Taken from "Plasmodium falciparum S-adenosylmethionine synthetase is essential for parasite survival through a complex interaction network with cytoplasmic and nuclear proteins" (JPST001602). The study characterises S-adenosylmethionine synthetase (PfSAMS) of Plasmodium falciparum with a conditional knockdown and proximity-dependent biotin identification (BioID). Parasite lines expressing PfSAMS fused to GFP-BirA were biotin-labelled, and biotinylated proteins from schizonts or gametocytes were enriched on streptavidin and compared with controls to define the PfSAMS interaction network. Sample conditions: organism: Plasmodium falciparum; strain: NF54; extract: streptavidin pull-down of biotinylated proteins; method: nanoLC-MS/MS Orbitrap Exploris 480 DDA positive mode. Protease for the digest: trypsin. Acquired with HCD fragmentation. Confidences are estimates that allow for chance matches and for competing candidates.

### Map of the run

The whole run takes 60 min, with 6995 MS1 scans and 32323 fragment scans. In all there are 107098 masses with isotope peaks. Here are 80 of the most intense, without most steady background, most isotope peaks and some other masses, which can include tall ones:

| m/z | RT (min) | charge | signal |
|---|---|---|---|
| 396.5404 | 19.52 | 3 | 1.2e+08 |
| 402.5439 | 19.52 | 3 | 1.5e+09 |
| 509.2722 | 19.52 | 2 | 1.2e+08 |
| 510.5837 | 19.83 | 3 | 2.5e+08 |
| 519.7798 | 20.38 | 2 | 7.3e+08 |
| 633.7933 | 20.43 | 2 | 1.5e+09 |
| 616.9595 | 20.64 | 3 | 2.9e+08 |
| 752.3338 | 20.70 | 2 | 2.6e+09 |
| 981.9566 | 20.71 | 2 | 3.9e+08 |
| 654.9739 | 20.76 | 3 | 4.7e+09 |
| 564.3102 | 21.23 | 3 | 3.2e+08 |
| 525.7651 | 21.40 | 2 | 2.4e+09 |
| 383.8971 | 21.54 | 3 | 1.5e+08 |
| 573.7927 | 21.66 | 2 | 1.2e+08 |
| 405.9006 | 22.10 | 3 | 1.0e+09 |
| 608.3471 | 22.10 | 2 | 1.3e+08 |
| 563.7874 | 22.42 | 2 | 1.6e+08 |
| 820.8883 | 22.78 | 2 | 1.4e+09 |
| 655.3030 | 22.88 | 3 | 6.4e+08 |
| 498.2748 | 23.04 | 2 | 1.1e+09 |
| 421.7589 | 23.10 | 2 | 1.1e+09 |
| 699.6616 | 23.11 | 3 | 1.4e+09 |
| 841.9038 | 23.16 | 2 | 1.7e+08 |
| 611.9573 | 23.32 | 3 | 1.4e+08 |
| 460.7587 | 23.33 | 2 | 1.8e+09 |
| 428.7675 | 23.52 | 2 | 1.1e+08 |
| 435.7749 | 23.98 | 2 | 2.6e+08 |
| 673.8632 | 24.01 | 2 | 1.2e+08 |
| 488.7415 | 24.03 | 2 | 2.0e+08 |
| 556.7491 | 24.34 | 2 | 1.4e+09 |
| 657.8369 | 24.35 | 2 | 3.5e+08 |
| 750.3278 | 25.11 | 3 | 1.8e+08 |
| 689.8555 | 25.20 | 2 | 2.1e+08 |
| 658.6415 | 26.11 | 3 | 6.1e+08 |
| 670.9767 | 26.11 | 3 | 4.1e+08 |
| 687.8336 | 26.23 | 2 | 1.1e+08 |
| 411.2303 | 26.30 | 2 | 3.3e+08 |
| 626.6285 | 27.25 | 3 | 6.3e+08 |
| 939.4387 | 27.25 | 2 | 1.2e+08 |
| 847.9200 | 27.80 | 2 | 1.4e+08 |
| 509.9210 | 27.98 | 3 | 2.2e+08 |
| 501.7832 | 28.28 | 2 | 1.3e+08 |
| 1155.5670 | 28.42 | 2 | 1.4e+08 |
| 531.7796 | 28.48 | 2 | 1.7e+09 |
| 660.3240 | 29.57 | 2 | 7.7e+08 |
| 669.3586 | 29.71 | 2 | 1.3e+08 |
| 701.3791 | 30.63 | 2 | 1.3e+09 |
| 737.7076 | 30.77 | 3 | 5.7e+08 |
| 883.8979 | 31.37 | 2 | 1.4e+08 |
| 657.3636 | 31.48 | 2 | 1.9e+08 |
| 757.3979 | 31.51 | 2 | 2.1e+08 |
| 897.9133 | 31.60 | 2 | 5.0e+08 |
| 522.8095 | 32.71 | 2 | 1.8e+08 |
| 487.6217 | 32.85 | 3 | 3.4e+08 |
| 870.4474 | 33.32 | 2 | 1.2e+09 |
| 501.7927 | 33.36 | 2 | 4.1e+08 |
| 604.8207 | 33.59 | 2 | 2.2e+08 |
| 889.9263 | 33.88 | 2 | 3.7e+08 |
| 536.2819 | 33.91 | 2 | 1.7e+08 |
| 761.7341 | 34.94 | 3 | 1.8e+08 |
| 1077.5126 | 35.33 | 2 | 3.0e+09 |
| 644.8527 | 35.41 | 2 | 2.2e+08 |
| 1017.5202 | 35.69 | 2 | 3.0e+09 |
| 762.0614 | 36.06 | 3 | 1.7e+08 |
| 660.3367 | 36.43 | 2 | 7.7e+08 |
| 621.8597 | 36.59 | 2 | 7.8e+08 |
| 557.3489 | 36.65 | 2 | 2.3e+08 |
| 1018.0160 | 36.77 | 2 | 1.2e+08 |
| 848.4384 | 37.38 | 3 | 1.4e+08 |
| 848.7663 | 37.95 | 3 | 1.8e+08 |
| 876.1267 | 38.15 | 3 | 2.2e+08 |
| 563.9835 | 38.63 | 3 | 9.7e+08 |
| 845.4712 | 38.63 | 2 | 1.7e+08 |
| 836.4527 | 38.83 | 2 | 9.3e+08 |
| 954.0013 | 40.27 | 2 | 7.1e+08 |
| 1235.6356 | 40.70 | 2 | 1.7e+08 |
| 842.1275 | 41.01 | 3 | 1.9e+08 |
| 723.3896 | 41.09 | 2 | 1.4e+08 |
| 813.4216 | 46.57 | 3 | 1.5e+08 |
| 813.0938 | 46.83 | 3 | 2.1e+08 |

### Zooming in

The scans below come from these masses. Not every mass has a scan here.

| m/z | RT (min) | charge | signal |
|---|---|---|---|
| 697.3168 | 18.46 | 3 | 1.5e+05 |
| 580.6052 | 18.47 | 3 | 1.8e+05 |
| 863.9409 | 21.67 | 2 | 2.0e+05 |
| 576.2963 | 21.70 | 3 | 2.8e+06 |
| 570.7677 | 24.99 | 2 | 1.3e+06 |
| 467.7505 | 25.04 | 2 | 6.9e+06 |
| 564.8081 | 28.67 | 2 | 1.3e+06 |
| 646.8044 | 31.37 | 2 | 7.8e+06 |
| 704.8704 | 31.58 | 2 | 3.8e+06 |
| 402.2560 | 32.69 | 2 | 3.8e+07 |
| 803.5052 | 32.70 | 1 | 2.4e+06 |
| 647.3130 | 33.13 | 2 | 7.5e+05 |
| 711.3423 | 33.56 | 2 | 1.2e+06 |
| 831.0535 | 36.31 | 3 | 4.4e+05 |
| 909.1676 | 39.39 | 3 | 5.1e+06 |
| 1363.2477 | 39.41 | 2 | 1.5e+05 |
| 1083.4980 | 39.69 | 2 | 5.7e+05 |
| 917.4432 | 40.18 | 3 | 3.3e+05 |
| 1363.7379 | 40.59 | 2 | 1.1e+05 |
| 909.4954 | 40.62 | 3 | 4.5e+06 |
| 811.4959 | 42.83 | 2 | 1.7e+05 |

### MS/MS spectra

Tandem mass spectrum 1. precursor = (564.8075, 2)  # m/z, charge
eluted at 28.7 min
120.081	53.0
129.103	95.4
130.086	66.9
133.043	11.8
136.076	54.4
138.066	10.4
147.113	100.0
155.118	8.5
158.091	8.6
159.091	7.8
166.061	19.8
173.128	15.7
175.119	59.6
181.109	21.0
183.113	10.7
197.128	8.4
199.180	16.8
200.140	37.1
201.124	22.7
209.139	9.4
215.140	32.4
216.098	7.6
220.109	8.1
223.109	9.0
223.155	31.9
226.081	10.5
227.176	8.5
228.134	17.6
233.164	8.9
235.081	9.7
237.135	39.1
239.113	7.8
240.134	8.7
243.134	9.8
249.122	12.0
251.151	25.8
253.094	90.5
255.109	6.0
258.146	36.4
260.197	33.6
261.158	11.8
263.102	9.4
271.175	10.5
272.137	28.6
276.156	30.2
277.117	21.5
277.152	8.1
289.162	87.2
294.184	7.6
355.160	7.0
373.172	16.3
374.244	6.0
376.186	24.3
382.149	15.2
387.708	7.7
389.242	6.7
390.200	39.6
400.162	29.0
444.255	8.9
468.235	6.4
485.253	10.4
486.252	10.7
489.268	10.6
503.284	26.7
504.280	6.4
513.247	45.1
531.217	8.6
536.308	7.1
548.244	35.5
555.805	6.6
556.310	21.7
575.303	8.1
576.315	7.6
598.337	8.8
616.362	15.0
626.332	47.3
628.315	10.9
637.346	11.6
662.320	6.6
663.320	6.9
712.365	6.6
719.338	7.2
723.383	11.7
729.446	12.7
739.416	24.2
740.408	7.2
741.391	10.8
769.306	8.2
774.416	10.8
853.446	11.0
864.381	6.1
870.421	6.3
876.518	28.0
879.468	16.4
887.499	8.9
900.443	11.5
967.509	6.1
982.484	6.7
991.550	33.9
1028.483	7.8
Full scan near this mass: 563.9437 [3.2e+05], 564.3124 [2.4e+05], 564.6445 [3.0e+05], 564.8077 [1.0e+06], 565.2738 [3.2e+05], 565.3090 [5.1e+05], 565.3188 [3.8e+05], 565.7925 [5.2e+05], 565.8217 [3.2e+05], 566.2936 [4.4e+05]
Fragment ions: 147.11 = y1 +K, 276.16 = y2 +E, 390.20 = y3 +N, 503.28 = y4 +L, 616.36 = y5 +L, 729.45 = y6 +L, 876.52 = y7 +F, 991.55 = y8 +D, 253.09 = b2 +HD, 400.16 = b3 +F, 513.25 = b4 +L, 626.33 = b5 +L, 739.42 = b6 +L, 129.10 = y1-H2O, 130.09 = y1-NH3, 258.15 = y2-H2O, 373.17 = y3-NH3, 486.25 = y4-NH3, 235.08 = b2-H2O, 382.15 = b3-H2O, 485.25 = a4, 598.34 = a5, 555.81 = p-H2O 2+, 374.24 = internal FLL, 376.19 = internal DFL, 489.27 = internal DFLL, 120.08 = Imm-F
Proposed peptide: HDFLLLNEK - 0.99

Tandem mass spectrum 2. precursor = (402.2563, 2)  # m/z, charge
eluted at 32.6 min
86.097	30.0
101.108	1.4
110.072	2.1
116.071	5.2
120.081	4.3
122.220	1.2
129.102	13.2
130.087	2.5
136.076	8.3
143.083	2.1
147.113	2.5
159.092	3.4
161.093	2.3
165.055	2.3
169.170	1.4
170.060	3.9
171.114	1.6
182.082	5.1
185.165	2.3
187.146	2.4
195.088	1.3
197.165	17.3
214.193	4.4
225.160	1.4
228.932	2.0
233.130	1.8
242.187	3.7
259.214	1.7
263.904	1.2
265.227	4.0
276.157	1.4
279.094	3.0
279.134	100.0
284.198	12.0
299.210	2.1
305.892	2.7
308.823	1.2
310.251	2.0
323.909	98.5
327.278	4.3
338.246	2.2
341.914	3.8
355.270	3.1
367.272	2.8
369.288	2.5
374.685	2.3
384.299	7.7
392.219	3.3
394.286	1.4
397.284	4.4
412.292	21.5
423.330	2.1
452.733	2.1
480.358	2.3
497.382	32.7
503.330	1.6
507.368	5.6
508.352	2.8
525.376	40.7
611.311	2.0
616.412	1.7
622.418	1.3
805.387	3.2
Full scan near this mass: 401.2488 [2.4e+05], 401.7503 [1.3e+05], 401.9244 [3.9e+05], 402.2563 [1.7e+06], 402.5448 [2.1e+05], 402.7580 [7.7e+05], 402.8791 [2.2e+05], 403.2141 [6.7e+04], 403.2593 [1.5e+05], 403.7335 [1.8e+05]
Fragment ions: 182.08 = y1 +Y, 279.13 = y2 +P, 392.22 = y3 +L, 242.19 = b2 +KL, 299.21 = b3 +G, 412.29 = b4 +I, 525.38 = b5 +L, 225.16 = b2-NH3, 394.29 = b4-H2O, 507.37 = b5-H2O, 508.35 = b5-NH3, 101.11 = a1, 214.19 = a2, 384.30 = a4, 497.38 = a5, 171.11 = internal LG, 284.20 = internal LGI, 397.28 = internal LGIL, 86.10 = Imm-L/I, 136.08 = Imm-Y
Proposed peptide: KLGILPY - 0.98

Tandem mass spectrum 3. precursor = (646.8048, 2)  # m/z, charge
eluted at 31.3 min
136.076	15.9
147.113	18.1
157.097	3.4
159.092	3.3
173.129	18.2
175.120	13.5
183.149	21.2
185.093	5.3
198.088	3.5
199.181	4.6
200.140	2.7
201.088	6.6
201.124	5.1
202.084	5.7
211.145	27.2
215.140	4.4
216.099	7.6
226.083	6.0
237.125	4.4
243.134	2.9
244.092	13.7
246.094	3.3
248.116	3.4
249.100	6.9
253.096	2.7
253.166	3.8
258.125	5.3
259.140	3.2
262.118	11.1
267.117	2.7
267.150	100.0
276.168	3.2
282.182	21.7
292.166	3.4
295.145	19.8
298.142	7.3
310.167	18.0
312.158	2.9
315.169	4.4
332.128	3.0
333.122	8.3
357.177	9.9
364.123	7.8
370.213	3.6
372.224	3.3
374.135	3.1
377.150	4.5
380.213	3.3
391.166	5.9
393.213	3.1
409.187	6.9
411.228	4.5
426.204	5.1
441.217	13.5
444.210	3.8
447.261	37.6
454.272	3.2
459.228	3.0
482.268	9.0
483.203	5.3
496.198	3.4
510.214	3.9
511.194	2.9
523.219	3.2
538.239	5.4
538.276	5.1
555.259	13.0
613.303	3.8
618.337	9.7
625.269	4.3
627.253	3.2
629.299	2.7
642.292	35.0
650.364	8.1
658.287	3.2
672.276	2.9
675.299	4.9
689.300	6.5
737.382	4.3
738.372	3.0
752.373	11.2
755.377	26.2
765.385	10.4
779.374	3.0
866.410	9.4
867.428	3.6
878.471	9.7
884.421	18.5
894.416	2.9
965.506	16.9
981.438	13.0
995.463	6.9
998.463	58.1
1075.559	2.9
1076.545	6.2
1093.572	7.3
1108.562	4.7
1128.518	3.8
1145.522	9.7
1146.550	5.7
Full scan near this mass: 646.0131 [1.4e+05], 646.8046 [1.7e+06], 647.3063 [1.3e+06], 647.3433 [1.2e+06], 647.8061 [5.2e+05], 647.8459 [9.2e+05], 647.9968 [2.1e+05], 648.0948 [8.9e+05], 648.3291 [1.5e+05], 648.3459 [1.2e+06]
Fragment ions: 147.11 = y1 +K, 441.22 = y3 +MY, 555.26 = y4 +N, 642.29 = y5 +S, 755.38 = y6 +L, 884.42 = y7 +E, 998.46 = y8 +N, 1145.52 = y9 +F, 295.15 = b2 +FF, 409.19 = b3 +N, 292.17 = y2-H2O, 625.27 = y5-NH3, 866.41 = y7-H2O, 981.44 = y8-NH3, 267.15 = a2, 173.13 = internal LS-CO, 201.12 = internal LS, 202.08 = internal SN, 215.14 = internal EL-CO, 216.10 = internal NE-CO, 226.08 = internal NE-H2O, 243.13 = internal EL, 244.09 = internal NE, 262.12 = internal FN, 315.17 = internal LSN, 333.12 = internal SNM, 357.18 = internal NEL, 444.21 = internal NELS, 136.08 = Imm-Y
Proposed peptide: FFNELSNMYK - 0.99

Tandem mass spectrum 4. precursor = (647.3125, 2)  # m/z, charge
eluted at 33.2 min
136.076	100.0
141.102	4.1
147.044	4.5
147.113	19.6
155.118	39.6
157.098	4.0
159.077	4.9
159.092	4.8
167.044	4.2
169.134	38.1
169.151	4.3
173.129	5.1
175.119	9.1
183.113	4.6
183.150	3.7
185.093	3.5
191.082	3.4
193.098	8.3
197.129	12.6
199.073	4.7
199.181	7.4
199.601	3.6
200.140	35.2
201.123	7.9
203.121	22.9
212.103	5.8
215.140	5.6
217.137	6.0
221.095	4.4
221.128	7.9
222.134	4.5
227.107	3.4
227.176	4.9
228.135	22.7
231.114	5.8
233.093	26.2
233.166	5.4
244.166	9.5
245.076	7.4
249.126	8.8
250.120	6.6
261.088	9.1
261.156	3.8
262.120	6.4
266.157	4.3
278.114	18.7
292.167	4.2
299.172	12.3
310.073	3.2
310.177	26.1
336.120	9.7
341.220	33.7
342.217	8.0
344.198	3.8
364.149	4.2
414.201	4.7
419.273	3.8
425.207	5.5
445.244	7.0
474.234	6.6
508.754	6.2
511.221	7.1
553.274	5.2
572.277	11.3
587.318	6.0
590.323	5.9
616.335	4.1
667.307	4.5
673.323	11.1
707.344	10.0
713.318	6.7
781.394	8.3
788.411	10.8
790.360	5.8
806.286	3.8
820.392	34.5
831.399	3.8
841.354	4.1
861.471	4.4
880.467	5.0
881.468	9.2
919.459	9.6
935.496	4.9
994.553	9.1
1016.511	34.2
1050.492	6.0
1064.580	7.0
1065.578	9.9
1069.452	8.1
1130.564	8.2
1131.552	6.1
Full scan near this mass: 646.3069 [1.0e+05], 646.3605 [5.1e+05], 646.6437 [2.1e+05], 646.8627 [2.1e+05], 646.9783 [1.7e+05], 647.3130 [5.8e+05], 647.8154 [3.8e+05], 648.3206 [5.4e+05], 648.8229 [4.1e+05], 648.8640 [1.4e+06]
Fragment ions: 147.11 = y1 +K, 310.18 = y2 +Y, 425.21 = y3 +D, 572.28 = y4 +F, 673.32 = y5 +T, 820.39 = y6 +F, 919.46 = y7 +V, 1016.51 = y8 +P, 508.75 = y8 2+, 1130.56 = y9 +N, 278.11 = b2 +YN, 474.23 = b4 +PV, 292.17 = y2-H2O, 261.09 = b2-NH3, 250.12 = a2, 344.20 = internal PVF, 364.15 = internal TFD, 445.24 = internal PVFT, 511.22 = internal FTFD, 707.34 = internal PVFTFD, 136.08 = Imm-Y
Proposed peptide: YNPVFTFDYK - 0.99

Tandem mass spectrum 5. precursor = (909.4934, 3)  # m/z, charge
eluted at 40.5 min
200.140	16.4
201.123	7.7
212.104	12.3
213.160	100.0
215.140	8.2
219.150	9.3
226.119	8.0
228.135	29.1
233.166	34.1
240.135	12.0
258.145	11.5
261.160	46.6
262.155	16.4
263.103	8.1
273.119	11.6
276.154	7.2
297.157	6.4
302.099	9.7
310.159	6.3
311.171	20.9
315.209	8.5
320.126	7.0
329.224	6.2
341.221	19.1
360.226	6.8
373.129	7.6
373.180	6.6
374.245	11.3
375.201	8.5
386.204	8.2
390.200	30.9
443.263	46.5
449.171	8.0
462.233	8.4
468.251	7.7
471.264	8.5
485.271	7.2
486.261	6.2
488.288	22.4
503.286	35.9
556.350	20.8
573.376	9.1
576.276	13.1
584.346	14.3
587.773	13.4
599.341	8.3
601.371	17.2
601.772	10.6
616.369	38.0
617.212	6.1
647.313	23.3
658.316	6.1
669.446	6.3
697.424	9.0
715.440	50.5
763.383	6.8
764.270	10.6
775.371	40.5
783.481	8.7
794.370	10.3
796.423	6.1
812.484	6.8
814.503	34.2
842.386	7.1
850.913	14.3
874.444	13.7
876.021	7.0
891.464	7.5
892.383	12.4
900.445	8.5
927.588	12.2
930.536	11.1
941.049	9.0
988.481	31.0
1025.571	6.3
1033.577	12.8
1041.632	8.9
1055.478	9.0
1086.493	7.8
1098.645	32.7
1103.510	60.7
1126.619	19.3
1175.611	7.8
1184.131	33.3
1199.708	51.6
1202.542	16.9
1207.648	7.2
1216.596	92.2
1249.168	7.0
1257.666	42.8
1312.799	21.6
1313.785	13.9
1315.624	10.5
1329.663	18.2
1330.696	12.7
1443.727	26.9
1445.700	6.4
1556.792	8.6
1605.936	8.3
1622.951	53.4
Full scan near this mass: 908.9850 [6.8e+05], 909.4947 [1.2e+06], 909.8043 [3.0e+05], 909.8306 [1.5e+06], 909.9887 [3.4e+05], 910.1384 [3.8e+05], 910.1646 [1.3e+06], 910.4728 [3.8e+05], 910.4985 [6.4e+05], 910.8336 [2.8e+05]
Fragment ions: 276.15 = y2 +EK, 390.20 = y3 +N, 503.29 = y4 +L, 616.37 = y5 +I, 715.44 = y6 +V, 814.50 = y7 +V, 927.59 = y8 +L, 1041.63 = y9 +N, 1098.65 = y10 +G, 1199.71 = y11 +T, 1312.80 = y12 +I, 1622.95 = y15 +PNV, 876.02 = y16 2+ +K, 1033.58 = y19 2+ +ADE, 1126.62 = y21 2+ +GE, 1184.13 = y22 2+ +N(+0.98), 1257.67 = y23 2+ +F, 213.16 = b2 +IV, 360.23 = b3 +F, 1315.62 = b12, 658.32 = b12 2+, 900.45 = b17 2+, 258.15 = y2-H2O, 485.27 = y4-H2O, 486.26 = y4-NH3, 599.34 = y5-NH3, 697.42 = y6-H2O, 1605.94 = y15-NH3, 1175.61 = y22-NH3 2+, 1249.17 = y23-NH3 2+, 1086.49 = b10-H2O, 273.12 = internal TGN, 302.10 = internal N(+0.98)GE, 311.17 = internal PNV, 320.13 = internal FN(+0.98)G, 341.22 = internal ILN, 386.20 = internal ITGN, 449.17 = internal FN(+0.98)GE
Proposed peptide: IVFN(+0.98)GEADEKPNVITGNLVVILNEK - 0.99

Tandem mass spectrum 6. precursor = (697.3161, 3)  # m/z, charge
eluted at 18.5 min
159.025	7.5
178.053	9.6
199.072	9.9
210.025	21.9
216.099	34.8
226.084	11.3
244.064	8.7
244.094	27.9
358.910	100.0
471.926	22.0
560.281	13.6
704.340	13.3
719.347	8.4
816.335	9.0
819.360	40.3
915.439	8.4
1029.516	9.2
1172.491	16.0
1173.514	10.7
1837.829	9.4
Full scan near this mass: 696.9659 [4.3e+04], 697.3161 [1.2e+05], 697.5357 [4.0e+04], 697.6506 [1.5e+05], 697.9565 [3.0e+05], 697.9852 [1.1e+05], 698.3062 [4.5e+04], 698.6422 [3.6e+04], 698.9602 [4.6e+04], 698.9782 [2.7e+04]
Fragment ions: 704.34 = y6, 819.36 = y7 +D, 244.09 = b2 +NE, 1172.49 = b10, 226.08 = b2-H2O, 216.10 = a2
Proposed peptide: NEIDKLDNDDVDNNNTNK - 0.60

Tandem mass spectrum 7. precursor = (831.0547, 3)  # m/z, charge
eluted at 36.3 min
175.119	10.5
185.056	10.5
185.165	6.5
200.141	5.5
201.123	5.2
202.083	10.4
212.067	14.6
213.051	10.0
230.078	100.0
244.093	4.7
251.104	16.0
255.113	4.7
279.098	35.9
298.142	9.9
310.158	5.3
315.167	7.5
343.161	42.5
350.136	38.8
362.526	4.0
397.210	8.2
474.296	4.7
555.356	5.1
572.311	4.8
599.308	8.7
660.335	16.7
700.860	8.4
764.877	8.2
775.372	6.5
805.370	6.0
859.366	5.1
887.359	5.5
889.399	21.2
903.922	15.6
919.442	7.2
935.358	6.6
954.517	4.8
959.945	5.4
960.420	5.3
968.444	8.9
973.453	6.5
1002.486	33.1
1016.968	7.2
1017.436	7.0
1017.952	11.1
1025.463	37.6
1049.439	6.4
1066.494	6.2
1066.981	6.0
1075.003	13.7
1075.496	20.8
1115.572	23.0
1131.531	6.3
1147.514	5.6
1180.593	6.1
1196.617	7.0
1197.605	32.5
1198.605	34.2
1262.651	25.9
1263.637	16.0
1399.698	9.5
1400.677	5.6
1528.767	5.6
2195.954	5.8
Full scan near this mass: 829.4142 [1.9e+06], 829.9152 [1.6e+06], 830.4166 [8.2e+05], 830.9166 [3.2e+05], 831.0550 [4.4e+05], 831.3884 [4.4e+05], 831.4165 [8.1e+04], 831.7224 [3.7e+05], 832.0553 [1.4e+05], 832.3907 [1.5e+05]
Fragment ions: 175.12 = y1 +R, 660.34 = y3 +K(+226.08)M, 775.37 = y4 +D, 889.40 = y5 +N, 1002.49 = y6 +L, 1115.57 = y7 +I, 1262.65 = y8 +F, 1399.70 = y9 +H, 764.88 = y10 2+ +E, 903.92 = y12 2+ +YD, 968.44 = y13 2+ +E, 1025.46 = y14 2+ +N, 1075.00 = y15 2+ +V, 1131.53 = y16 2+ +L, 230.08 = b2 +DN, 343.16 = b3 +L, 1066.49 = y15-NH3 2+, 212.07 = b2-H2O, 213.05 = b2-NH3, 202.08 = a2, 315.17 = a3, 244.09 = internal NE, 251.10 = internal YD-CO, 279.10 = internal YD, 1075.50 = y15 2+ isotope
Proposed peptide: DNLVNEYDEHFILNDK(+226.08)MR - 0.85

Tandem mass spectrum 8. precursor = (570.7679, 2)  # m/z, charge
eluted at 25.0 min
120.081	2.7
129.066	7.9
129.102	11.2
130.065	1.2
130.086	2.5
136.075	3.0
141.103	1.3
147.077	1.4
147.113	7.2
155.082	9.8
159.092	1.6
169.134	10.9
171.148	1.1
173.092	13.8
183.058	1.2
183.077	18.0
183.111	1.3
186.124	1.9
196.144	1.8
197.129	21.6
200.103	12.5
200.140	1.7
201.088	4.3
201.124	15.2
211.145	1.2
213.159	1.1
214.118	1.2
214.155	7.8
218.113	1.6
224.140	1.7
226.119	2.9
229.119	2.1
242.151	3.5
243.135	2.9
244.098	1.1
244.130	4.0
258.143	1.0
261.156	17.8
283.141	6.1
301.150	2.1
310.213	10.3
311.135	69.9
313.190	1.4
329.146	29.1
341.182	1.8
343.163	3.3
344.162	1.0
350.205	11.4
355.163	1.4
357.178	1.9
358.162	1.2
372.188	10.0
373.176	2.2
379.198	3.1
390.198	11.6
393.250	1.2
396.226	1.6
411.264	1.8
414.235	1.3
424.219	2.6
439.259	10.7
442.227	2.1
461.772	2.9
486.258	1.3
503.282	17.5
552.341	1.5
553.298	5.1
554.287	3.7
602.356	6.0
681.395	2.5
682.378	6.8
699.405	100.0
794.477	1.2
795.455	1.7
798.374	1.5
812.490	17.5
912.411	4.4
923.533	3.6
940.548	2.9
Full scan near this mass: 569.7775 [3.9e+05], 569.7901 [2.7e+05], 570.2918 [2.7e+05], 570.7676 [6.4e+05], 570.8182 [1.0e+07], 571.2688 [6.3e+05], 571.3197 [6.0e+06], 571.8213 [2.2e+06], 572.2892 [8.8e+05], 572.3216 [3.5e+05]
Fragment ions: 147.11 = y1 +K, 798.37 = y6, 912.41 = y7 +N, 229.12 = b2 +DI, 343.16 = b3 +N, 442.23 = b4 +V, 129.10 = y1-H2O, 130.09 = y1-NH3, 258.14 = y2-H2O, 424.22 = b4-H2O, 201.12 = a2, 414.24 = a4, 136.08 = Imm-Y
Proposed peptide: DINVEMYEK - 0.45
Further peaks fit a co-eluting peptide: EAQLPVIENK [z=2] - 201.09 = b2, 261.16 = y2, 329.15 = b3, 390.20 = y3, 503.28 = y4, 602.36 = y5, 699.41 = y6, 812.49 = y7, 940.55 = y8

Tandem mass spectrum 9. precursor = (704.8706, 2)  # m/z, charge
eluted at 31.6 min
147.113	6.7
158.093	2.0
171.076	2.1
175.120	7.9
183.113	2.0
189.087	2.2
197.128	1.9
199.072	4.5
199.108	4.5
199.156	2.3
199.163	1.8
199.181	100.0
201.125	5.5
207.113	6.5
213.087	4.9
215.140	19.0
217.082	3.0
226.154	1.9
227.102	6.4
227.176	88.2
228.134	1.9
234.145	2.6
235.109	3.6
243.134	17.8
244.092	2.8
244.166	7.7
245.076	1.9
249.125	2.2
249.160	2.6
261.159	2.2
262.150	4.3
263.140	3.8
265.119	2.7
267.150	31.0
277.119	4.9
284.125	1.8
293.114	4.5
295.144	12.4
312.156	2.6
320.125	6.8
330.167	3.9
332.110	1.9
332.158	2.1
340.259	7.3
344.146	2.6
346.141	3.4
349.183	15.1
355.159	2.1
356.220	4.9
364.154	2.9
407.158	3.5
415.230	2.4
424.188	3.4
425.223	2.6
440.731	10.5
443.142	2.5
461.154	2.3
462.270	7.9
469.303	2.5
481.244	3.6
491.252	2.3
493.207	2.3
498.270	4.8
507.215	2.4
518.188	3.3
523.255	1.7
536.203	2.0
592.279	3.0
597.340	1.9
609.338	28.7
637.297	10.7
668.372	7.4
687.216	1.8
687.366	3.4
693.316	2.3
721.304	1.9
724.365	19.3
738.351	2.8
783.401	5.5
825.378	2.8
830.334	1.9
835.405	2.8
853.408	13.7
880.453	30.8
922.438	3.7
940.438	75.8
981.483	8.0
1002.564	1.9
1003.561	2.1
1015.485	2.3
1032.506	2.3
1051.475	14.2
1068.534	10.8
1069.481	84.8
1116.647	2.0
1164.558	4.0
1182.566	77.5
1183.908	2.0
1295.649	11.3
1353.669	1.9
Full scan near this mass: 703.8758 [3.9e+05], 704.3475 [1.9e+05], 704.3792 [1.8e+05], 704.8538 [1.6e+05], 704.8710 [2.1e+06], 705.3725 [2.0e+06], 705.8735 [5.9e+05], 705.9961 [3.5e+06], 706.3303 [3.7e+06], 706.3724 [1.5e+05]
Fragment ions: 175.12 = y1 +R, 262.15 = y2 +S, 349.18 = y3 +S, 462.27 = y4 +I, 609.34 = y5 +F, 724.37 = y6 +D, 853.41 = y7 +E, 940.44 = y8 +S, 1069.48 = y9 +E, 1182.57 = y10 +I, 1295.65 = y11 +L, 227.18 = b2 +IL, 340.26 = b3 +I, 469.30 = b4 +E, 158.09 = y1-NH3, 332.16 = y3-NH3, 1051.48 = y9-H2O, 1164.56 = y10-H2O, 199.18 = a2, 183.11 = internal IS-H2O, 189.09 = internal ES-CO, 199.07 = internal ES-H2O, 201.13 = internal IS, 215.14 = internal IE-CO, 217.08 = internal ES, 243.13 = internal IE, 245.08 = internal ED, 261.16 = internal FI, 312.16 = internal IES-H2O, 330.17 = internal IES, 332.11 = internal SED, 356.22 = internal LIE, 461.15 = internal ESED
Proposed peptide: ILIESEDFISSR - 0.99

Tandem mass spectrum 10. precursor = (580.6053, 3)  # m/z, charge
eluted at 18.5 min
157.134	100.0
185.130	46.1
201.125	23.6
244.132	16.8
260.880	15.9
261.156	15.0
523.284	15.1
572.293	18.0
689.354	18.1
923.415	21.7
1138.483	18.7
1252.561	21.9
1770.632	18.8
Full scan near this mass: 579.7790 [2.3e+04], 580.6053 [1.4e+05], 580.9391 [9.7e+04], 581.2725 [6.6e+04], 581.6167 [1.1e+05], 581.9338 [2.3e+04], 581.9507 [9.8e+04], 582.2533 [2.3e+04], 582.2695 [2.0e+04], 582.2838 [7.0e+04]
Fragment ions: 923.42 = y8, 1138.48 = y10 +SQ, 1252.56 = y11 +N, 185.13 = b2 +AL, 157.13 = a2
Proposed peptide: ALATMNSQDMASDEKK - 0.90

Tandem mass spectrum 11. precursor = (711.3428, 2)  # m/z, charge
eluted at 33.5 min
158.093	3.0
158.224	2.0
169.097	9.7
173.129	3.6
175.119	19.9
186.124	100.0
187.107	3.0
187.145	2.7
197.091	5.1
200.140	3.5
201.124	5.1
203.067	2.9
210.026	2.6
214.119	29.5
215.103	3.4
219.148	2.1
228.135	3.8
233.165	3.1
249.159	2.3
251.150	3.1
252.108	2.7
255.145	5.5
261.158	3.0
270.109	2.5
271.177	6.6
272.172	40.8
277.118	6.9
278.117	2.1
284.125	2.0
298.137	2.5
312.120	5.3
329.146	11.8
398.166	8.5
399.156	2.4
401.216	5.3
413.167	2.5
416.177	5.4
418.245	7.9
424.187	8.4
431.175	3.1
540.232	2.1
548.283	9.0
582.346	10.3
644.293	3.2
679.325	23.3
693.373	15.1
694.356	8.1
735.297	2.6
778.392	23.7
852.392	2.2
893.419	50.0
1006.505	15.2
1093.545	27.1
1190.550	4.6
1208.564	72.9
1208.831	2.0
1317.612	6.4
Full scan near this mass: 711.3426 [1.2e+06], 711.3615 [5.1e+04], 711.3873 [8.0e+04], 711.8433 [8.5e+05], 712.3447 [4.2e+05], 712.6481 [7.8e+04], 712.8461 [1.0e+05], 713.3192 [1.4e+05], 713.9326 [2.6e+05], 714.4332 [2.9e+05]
Fragment ions: 175.12 = y1 +R, 272.17 = y2 +P, 401.22 = y3 +E, 548.28 = y4 +F, 679.33 = y5 +M, 778.39 = y6 +V, 893.42 = y7 +D, 1006.51 = y8 +I, 1093.55 = y9 +S, 1208.56 = y10 +D, 214.12 = b2 +NV, 329.15 = b3 +D, 416.18 = b4 +S, 644.29 = b6 +ID, 158.09 = y1-NH3, 255.15 = y2-NH3, 1190.55 = y10-H2O, 197.09 = b2-NH3, 312.12 = b3-NH3, 398.17 = b4-H2O, 399.16 = b4-NH3, 186.12 = a2, 173.13 = internal SI-CO, 187.11 = internal VD-CO, 201.12 = internal SI, 203.07 = internal DS, 215.10 = internal VD, 277.12 = internal FE, 431.18 = internal DSID
Proposed peptide: NVDSIDVMFEPR - 0.99

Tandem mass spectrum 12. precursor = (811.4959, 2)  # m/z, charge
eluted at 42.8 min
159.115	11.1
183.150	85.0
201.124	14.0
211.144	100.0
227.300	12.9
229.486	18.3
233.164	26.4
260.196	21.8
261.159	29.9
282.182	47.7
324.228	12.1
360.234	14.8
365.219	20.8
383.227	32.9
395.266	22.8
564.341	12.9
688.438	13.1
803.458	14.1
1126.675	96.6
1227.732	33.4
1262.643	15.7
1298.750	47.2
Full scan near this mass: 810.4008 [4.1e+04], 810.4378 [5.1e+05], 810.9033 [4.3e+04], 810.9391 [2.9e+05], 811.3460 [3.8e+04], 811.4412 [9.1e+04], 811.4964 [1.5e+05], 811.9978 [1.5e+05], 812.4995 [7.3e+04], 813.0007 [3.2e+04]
Fragment ions: 260.20 = y2 +LK, 803.46 = y7, 1126.68 = y10 +PIL, 1227.73 = y11 +T, 1298.75 = y12 +A, 211.14 = b2 +IP, 324.23 = b3 +I, 395.27 = b4 +A, 688.44 = b7-H2O, 183.15 = a2, 201.12 = internal SI, 282.18 = internal PIA, 383.23 = internal PIAT
Proposed peptide: IPIATPILDDSIILK - 0.90

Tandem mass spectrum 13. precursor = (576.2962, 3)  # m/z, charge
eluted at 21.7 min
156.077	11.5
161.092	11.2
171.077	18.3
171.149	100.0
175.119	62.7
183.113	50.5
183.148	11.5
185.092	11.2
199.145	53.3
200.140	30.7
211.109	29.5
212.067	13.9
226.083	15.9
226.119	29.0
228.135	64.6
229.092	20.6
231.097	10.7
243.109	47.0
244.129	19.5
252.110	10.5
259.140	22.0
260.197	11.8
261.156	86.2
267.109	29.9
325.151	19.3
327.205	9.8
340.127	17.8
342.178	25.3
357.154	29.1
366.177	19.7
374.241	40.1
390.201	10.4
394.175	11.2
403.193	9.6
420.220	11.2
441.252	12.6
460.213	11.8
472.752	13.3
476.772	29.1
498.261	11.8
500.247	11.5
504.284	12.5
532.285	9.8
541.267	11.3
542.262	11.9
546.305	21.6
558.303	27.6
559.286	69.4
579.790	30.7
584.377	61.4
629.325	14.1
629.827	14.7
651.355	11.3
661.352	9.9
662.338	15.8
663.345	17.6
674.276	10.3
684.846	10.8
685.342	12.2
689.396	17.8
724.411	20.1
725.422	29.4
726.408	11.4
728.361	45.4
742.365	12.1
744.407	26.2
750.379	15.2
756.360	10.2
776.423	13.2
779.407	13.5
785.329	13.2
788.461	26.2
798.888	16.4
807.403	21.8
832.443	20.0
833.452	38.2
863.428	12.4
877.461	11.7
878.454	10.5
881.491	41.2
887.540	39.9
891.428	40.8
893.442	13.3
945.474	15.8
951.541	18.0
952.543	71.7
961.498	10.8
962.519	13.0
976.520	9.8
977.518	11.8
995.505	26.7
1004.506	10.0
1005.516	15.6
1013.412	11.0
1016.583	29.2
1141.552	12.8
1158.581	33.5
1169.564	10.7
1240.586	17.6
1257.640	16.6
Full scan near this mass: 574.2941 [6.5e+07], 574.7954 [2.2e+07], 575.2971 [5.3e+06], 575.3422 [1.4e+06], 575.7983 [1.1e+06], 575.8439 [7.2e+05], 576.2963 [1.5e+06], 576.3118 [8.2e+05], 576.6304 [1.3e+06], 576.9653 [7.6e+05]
Fragment ions: 261.16 = y2 +NK, 374.24 = y3 +L, 584.38 = y5 +PI, 744.41 = y6 +C(+57.02), 995.51 = y8 +NH, 498.26 = y8 2+, 1158.58 = y9 +Y, 579.79 = y9 2+, 1257.64 = y10 +V, 629.33 = y10 2+, 750.38 = y12 2+ +NQ, 807.40 = y13 2+ +N, 228.14 = b2 +IN, 342.18 = b3 +N, 244.13 = y2-NH3, 1141.55 = y9-NH3, 684.85 = y11-NH3 2+, 798.89 = y13-NH3 2+, 211.11 = b2-NH3, 325.15 = b3-NH3, 200.14 = a2, 357.15 = internal NNQ, 629.83 = y10 2+ isotope, 685.34 = y11-NH3 2+ isotope
Proposed peptide: INNQVYNHC(+57.02)PILNK - 0.99

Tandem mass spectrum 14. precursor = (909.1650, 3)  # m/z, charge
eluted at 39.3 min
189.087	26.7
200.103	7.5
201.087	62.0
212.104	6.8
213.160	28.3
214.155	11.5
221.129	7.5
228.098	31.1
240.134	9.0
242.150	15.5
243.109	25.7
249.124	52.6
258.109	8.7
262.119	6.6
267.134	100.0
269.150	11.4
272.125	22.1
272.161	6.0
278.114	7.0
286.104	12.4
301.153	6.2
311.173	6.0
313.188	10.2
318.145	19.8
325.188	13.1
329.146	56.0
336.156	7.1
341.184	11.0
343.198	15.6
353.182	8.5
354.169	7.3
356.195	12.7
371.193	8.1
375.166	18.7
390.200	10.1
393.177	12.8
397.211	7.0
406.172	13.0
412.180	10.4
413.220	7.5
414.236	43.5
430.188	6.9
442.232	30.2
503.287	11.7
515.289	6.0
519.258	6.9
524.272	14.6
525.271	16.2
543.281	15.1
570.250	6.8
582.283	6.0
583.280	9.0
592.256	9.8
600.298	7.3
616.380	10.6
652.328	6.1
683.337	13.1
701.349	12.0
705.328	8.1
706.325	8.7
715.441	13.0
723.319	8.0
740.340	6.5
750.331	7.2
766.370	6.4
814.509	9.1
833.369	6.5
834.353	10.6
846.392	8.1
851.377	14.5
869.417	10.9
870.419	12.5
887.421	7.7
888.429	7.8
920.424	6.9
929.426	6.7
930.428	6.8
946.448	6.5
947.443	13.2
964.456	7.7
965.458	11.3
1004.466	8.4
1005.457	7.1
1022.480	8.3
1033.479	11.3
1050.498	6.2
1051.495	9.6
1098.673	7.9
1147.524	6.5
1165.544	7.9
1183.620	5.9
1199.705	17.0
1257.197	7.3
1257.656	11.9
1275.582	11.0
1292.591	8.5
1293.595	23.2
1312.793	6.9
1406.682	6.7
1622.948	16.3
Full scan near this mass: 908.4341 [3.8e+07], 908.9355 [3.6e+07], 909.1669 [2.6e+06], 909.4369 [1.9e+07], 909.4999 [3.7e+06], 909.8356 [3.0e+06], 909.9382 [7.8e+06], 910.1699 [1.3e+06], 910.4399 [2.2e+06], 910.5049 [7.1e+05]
Against scan 5, this peptide measures about 0.99 Da lighter. The peaks in common include scan 5's b2, y3, y4, y6, y7, y11, y12 and y15. Moved by the same mass, divided by the ion's charge: that scan's y22 2+ to 1183.62.
Fragment ions: 390.20 = y3 +NEK, 503.29 = y4 +L, 715.44 = y6 +VI, 814.51 = y7 +V, 1098.67 = y10 +GNL, 1199.71 = y11 +T, 1312.79 = y12 +I, 1622.95 = y15 +PNV, 1183.62 = y22 2+, 213.16 = b2 +IV, 846.39 = b8
Proposed peptide: IVFNGEADEKPNVITGNLVVILNEK - 0.90

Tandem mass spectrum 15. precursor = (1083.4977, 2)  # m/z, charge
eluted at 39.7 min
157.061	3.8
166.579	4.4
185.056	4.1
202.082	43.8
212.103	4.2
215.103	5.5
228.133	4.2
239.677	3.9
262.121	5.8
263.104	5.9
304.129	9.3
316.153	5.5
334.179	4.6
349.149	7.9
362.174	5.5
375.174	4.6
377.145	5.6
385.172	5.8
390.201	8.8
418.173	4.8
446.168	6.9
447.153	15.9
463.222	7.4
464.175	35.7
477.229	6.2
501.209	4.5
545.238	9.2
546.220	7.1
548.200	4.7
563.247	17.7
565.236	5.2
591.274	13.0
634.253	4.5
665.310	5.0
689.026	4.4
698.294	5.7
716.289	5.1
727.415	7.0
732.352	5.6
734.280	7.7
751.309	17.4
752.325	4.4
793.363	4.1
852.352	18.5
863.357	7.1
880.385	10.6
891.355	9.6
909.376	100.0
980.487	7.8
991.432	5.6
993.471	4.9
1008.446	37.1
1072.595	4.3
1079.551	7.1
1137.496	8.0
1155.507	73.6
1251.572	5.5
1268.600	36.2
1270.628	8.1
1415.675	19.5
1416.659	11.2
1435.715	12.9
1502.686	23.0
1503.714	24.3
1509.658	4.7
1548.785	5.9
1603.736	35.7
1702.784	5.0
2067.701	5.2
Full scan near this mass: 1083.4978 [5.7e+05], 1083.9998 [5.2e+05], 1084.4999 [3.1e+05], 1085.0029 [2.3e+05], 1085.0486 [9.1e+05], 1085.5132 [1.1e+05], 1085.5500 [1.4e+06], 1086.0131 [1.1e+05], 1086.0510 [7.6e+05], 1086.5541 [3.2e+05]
Fragment ions: 390.20 = y3 +NEK, 477.23 = y4 +S, 591.27 = y5 +N, 751.31 = y6 +C(+57.02), 852.35 = y7 +T, 909.38 = y8 +G, 1008.45 = y9 +V, 1155.51 = y10 +F, 1268.60 = y11 +I, 1502.69 = y13 +SF, 1603.74 = y14 +T, 1702.78 = y15 +V, 202.08 = b2 +SN, 349.15 = b3 +F, 464.18 = b4 +D, 563.25 = b5 +V, 1415.68 = b13, 734.28 = y6-NH3, 891.36 = y8-H2O, 991.43 = y9-NH3, 1137.50 = y10-H2O, 1251.57 = y11-NH3, 793.36 = y14-H2O 2+, 185.06 = b2-NH3, 446.17 = b4-H2O, 447.15 = b4-NH3, 545.24 = b5-H2O, 546.22 = b5-NH3, 880.39 = b8-H2O, 993.47 = b9-H2O, 215.10 = internal DV, 262.12 = internal NF, 263.10 = internal FD, 316.15 = internal DVT, 377.15 = internal NFD, 418.17 = internal VGTC(+57.02), 463.22 = internal FDVT
Proposed peptide: SNFDVTSFIFVGTC(+57.02)NSNEK - 0.99

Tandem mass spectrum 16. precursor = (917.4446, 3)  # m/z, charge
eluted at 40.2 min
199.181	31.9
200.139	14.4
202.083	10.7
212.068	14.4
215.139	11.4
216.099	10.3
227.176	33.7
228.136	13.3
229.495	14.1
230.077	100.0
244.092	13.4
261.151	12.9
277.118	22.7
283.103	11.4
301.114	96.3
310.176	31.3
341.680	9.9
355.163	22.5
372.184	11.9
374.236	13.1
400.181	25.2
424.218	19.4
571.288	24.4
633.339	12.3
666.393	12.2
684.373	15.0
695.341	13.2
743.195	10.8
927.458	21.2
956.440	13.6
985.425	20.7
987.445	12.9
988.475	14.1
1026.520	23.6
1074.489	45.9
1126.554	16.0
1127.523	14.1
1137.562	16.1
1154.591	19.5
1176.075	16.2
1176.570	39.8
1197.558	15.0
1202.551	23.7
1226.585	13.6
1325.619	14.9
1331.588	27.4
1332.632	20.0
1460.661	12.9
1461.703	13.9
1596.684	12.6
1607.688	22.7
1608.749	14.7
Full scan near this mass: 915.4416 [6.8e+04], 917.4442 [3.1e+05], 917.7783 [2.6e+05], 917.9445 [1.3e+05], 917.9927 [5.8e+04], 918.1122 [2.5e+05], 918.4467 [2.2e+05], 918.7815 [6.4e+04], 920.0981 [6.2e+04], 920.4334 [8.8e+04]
Fragment ions: 310.18 = y2 +YK, 424.22 = y3 +N, 571.29 = y4 +F, 684.37 = y5 +L, 927.46 = y7 +NE, 1026.52 = y8 +V, 1154.59 = y9 +Q, 1176.08 = y20 2+, 230.08 = b2 +NN(+0.98), 301.11 = b3 +A, 400.18 = b4 +V, 1137.56 = y9-NH3, 1608.75 = y13-H2O, 212.07 = b2-H2O, 283.10 = b3-H2O, 202.08 = a2, 200.14 = internal NI-CO, 216.10 = internal NE-CO, 228.14 = internal NI, 244.09 = internal NE, 1176.57 = y20 2+ isotope
Proposed peptide: NN(+0.98)AVVGNIGHFDDEIQVNELFNYK - 0.45; or N(+0.98)NAVVGNIGHFDDEIQVNELFNYK - 0.40
Positional isomers that this scan does not fully resolve.

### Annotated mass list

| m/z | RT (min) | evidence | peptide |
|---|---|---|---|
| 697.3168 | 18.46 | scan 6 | NEIDKLDNDDVDNNNTNK (uncertain) |
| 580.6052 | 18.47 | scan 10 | ALATMNSQDMASDEKK |
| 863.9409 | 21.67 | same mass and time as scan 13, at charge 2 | INNQVYNHC(+57.02)PILNK |
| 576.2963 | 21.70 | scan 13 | INNQVYNHC(+57.02)PILNK |
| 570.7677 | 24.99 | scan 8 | DINVEMYEK (only a guess) |
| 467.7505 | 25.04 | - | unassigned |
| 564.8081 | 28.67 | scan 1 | HDFLLLNEK |
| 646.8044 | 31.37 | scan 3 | FFNELSNMYK |
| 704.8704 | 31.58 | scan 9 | ILIESEDFISSR |
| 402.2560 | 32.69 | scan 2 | KLGILPY |
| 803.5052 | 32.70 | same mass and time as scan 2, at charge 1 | KLGILPY |
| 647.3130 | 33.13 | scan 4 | YNPVFTFDYK |
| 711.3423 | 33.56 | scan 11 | NVDSIDVMFEPR |
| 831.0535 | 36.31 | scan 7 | DNLVNEYDEHFILNDK(+226.08)MR |
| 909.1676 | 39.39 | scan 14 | IVFNGEADEKPNVITGNLVVILNEK |
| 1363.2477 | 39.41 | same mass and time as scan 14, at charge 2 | IVFNGEADEKPNVITGNLVVILNEK |
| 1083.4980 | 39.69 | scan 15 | SNFDVTSFIFVGTC(+57.02)NSNEK |
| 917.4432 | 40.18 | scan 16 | NN(+0.98)AVVGNIGHFDDEIQVNELFNYK (site uncertain) |
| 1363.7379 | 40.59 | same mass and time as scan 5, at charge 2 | IVFN(+0.98)GEADEKPNVITGNLVVILNEK |
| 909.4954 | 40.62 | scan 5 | IVFN(+0.98)GEADEKPNVITGNLVVILNEK |
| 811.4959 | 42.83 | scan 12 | IPIATPILDDSIILK |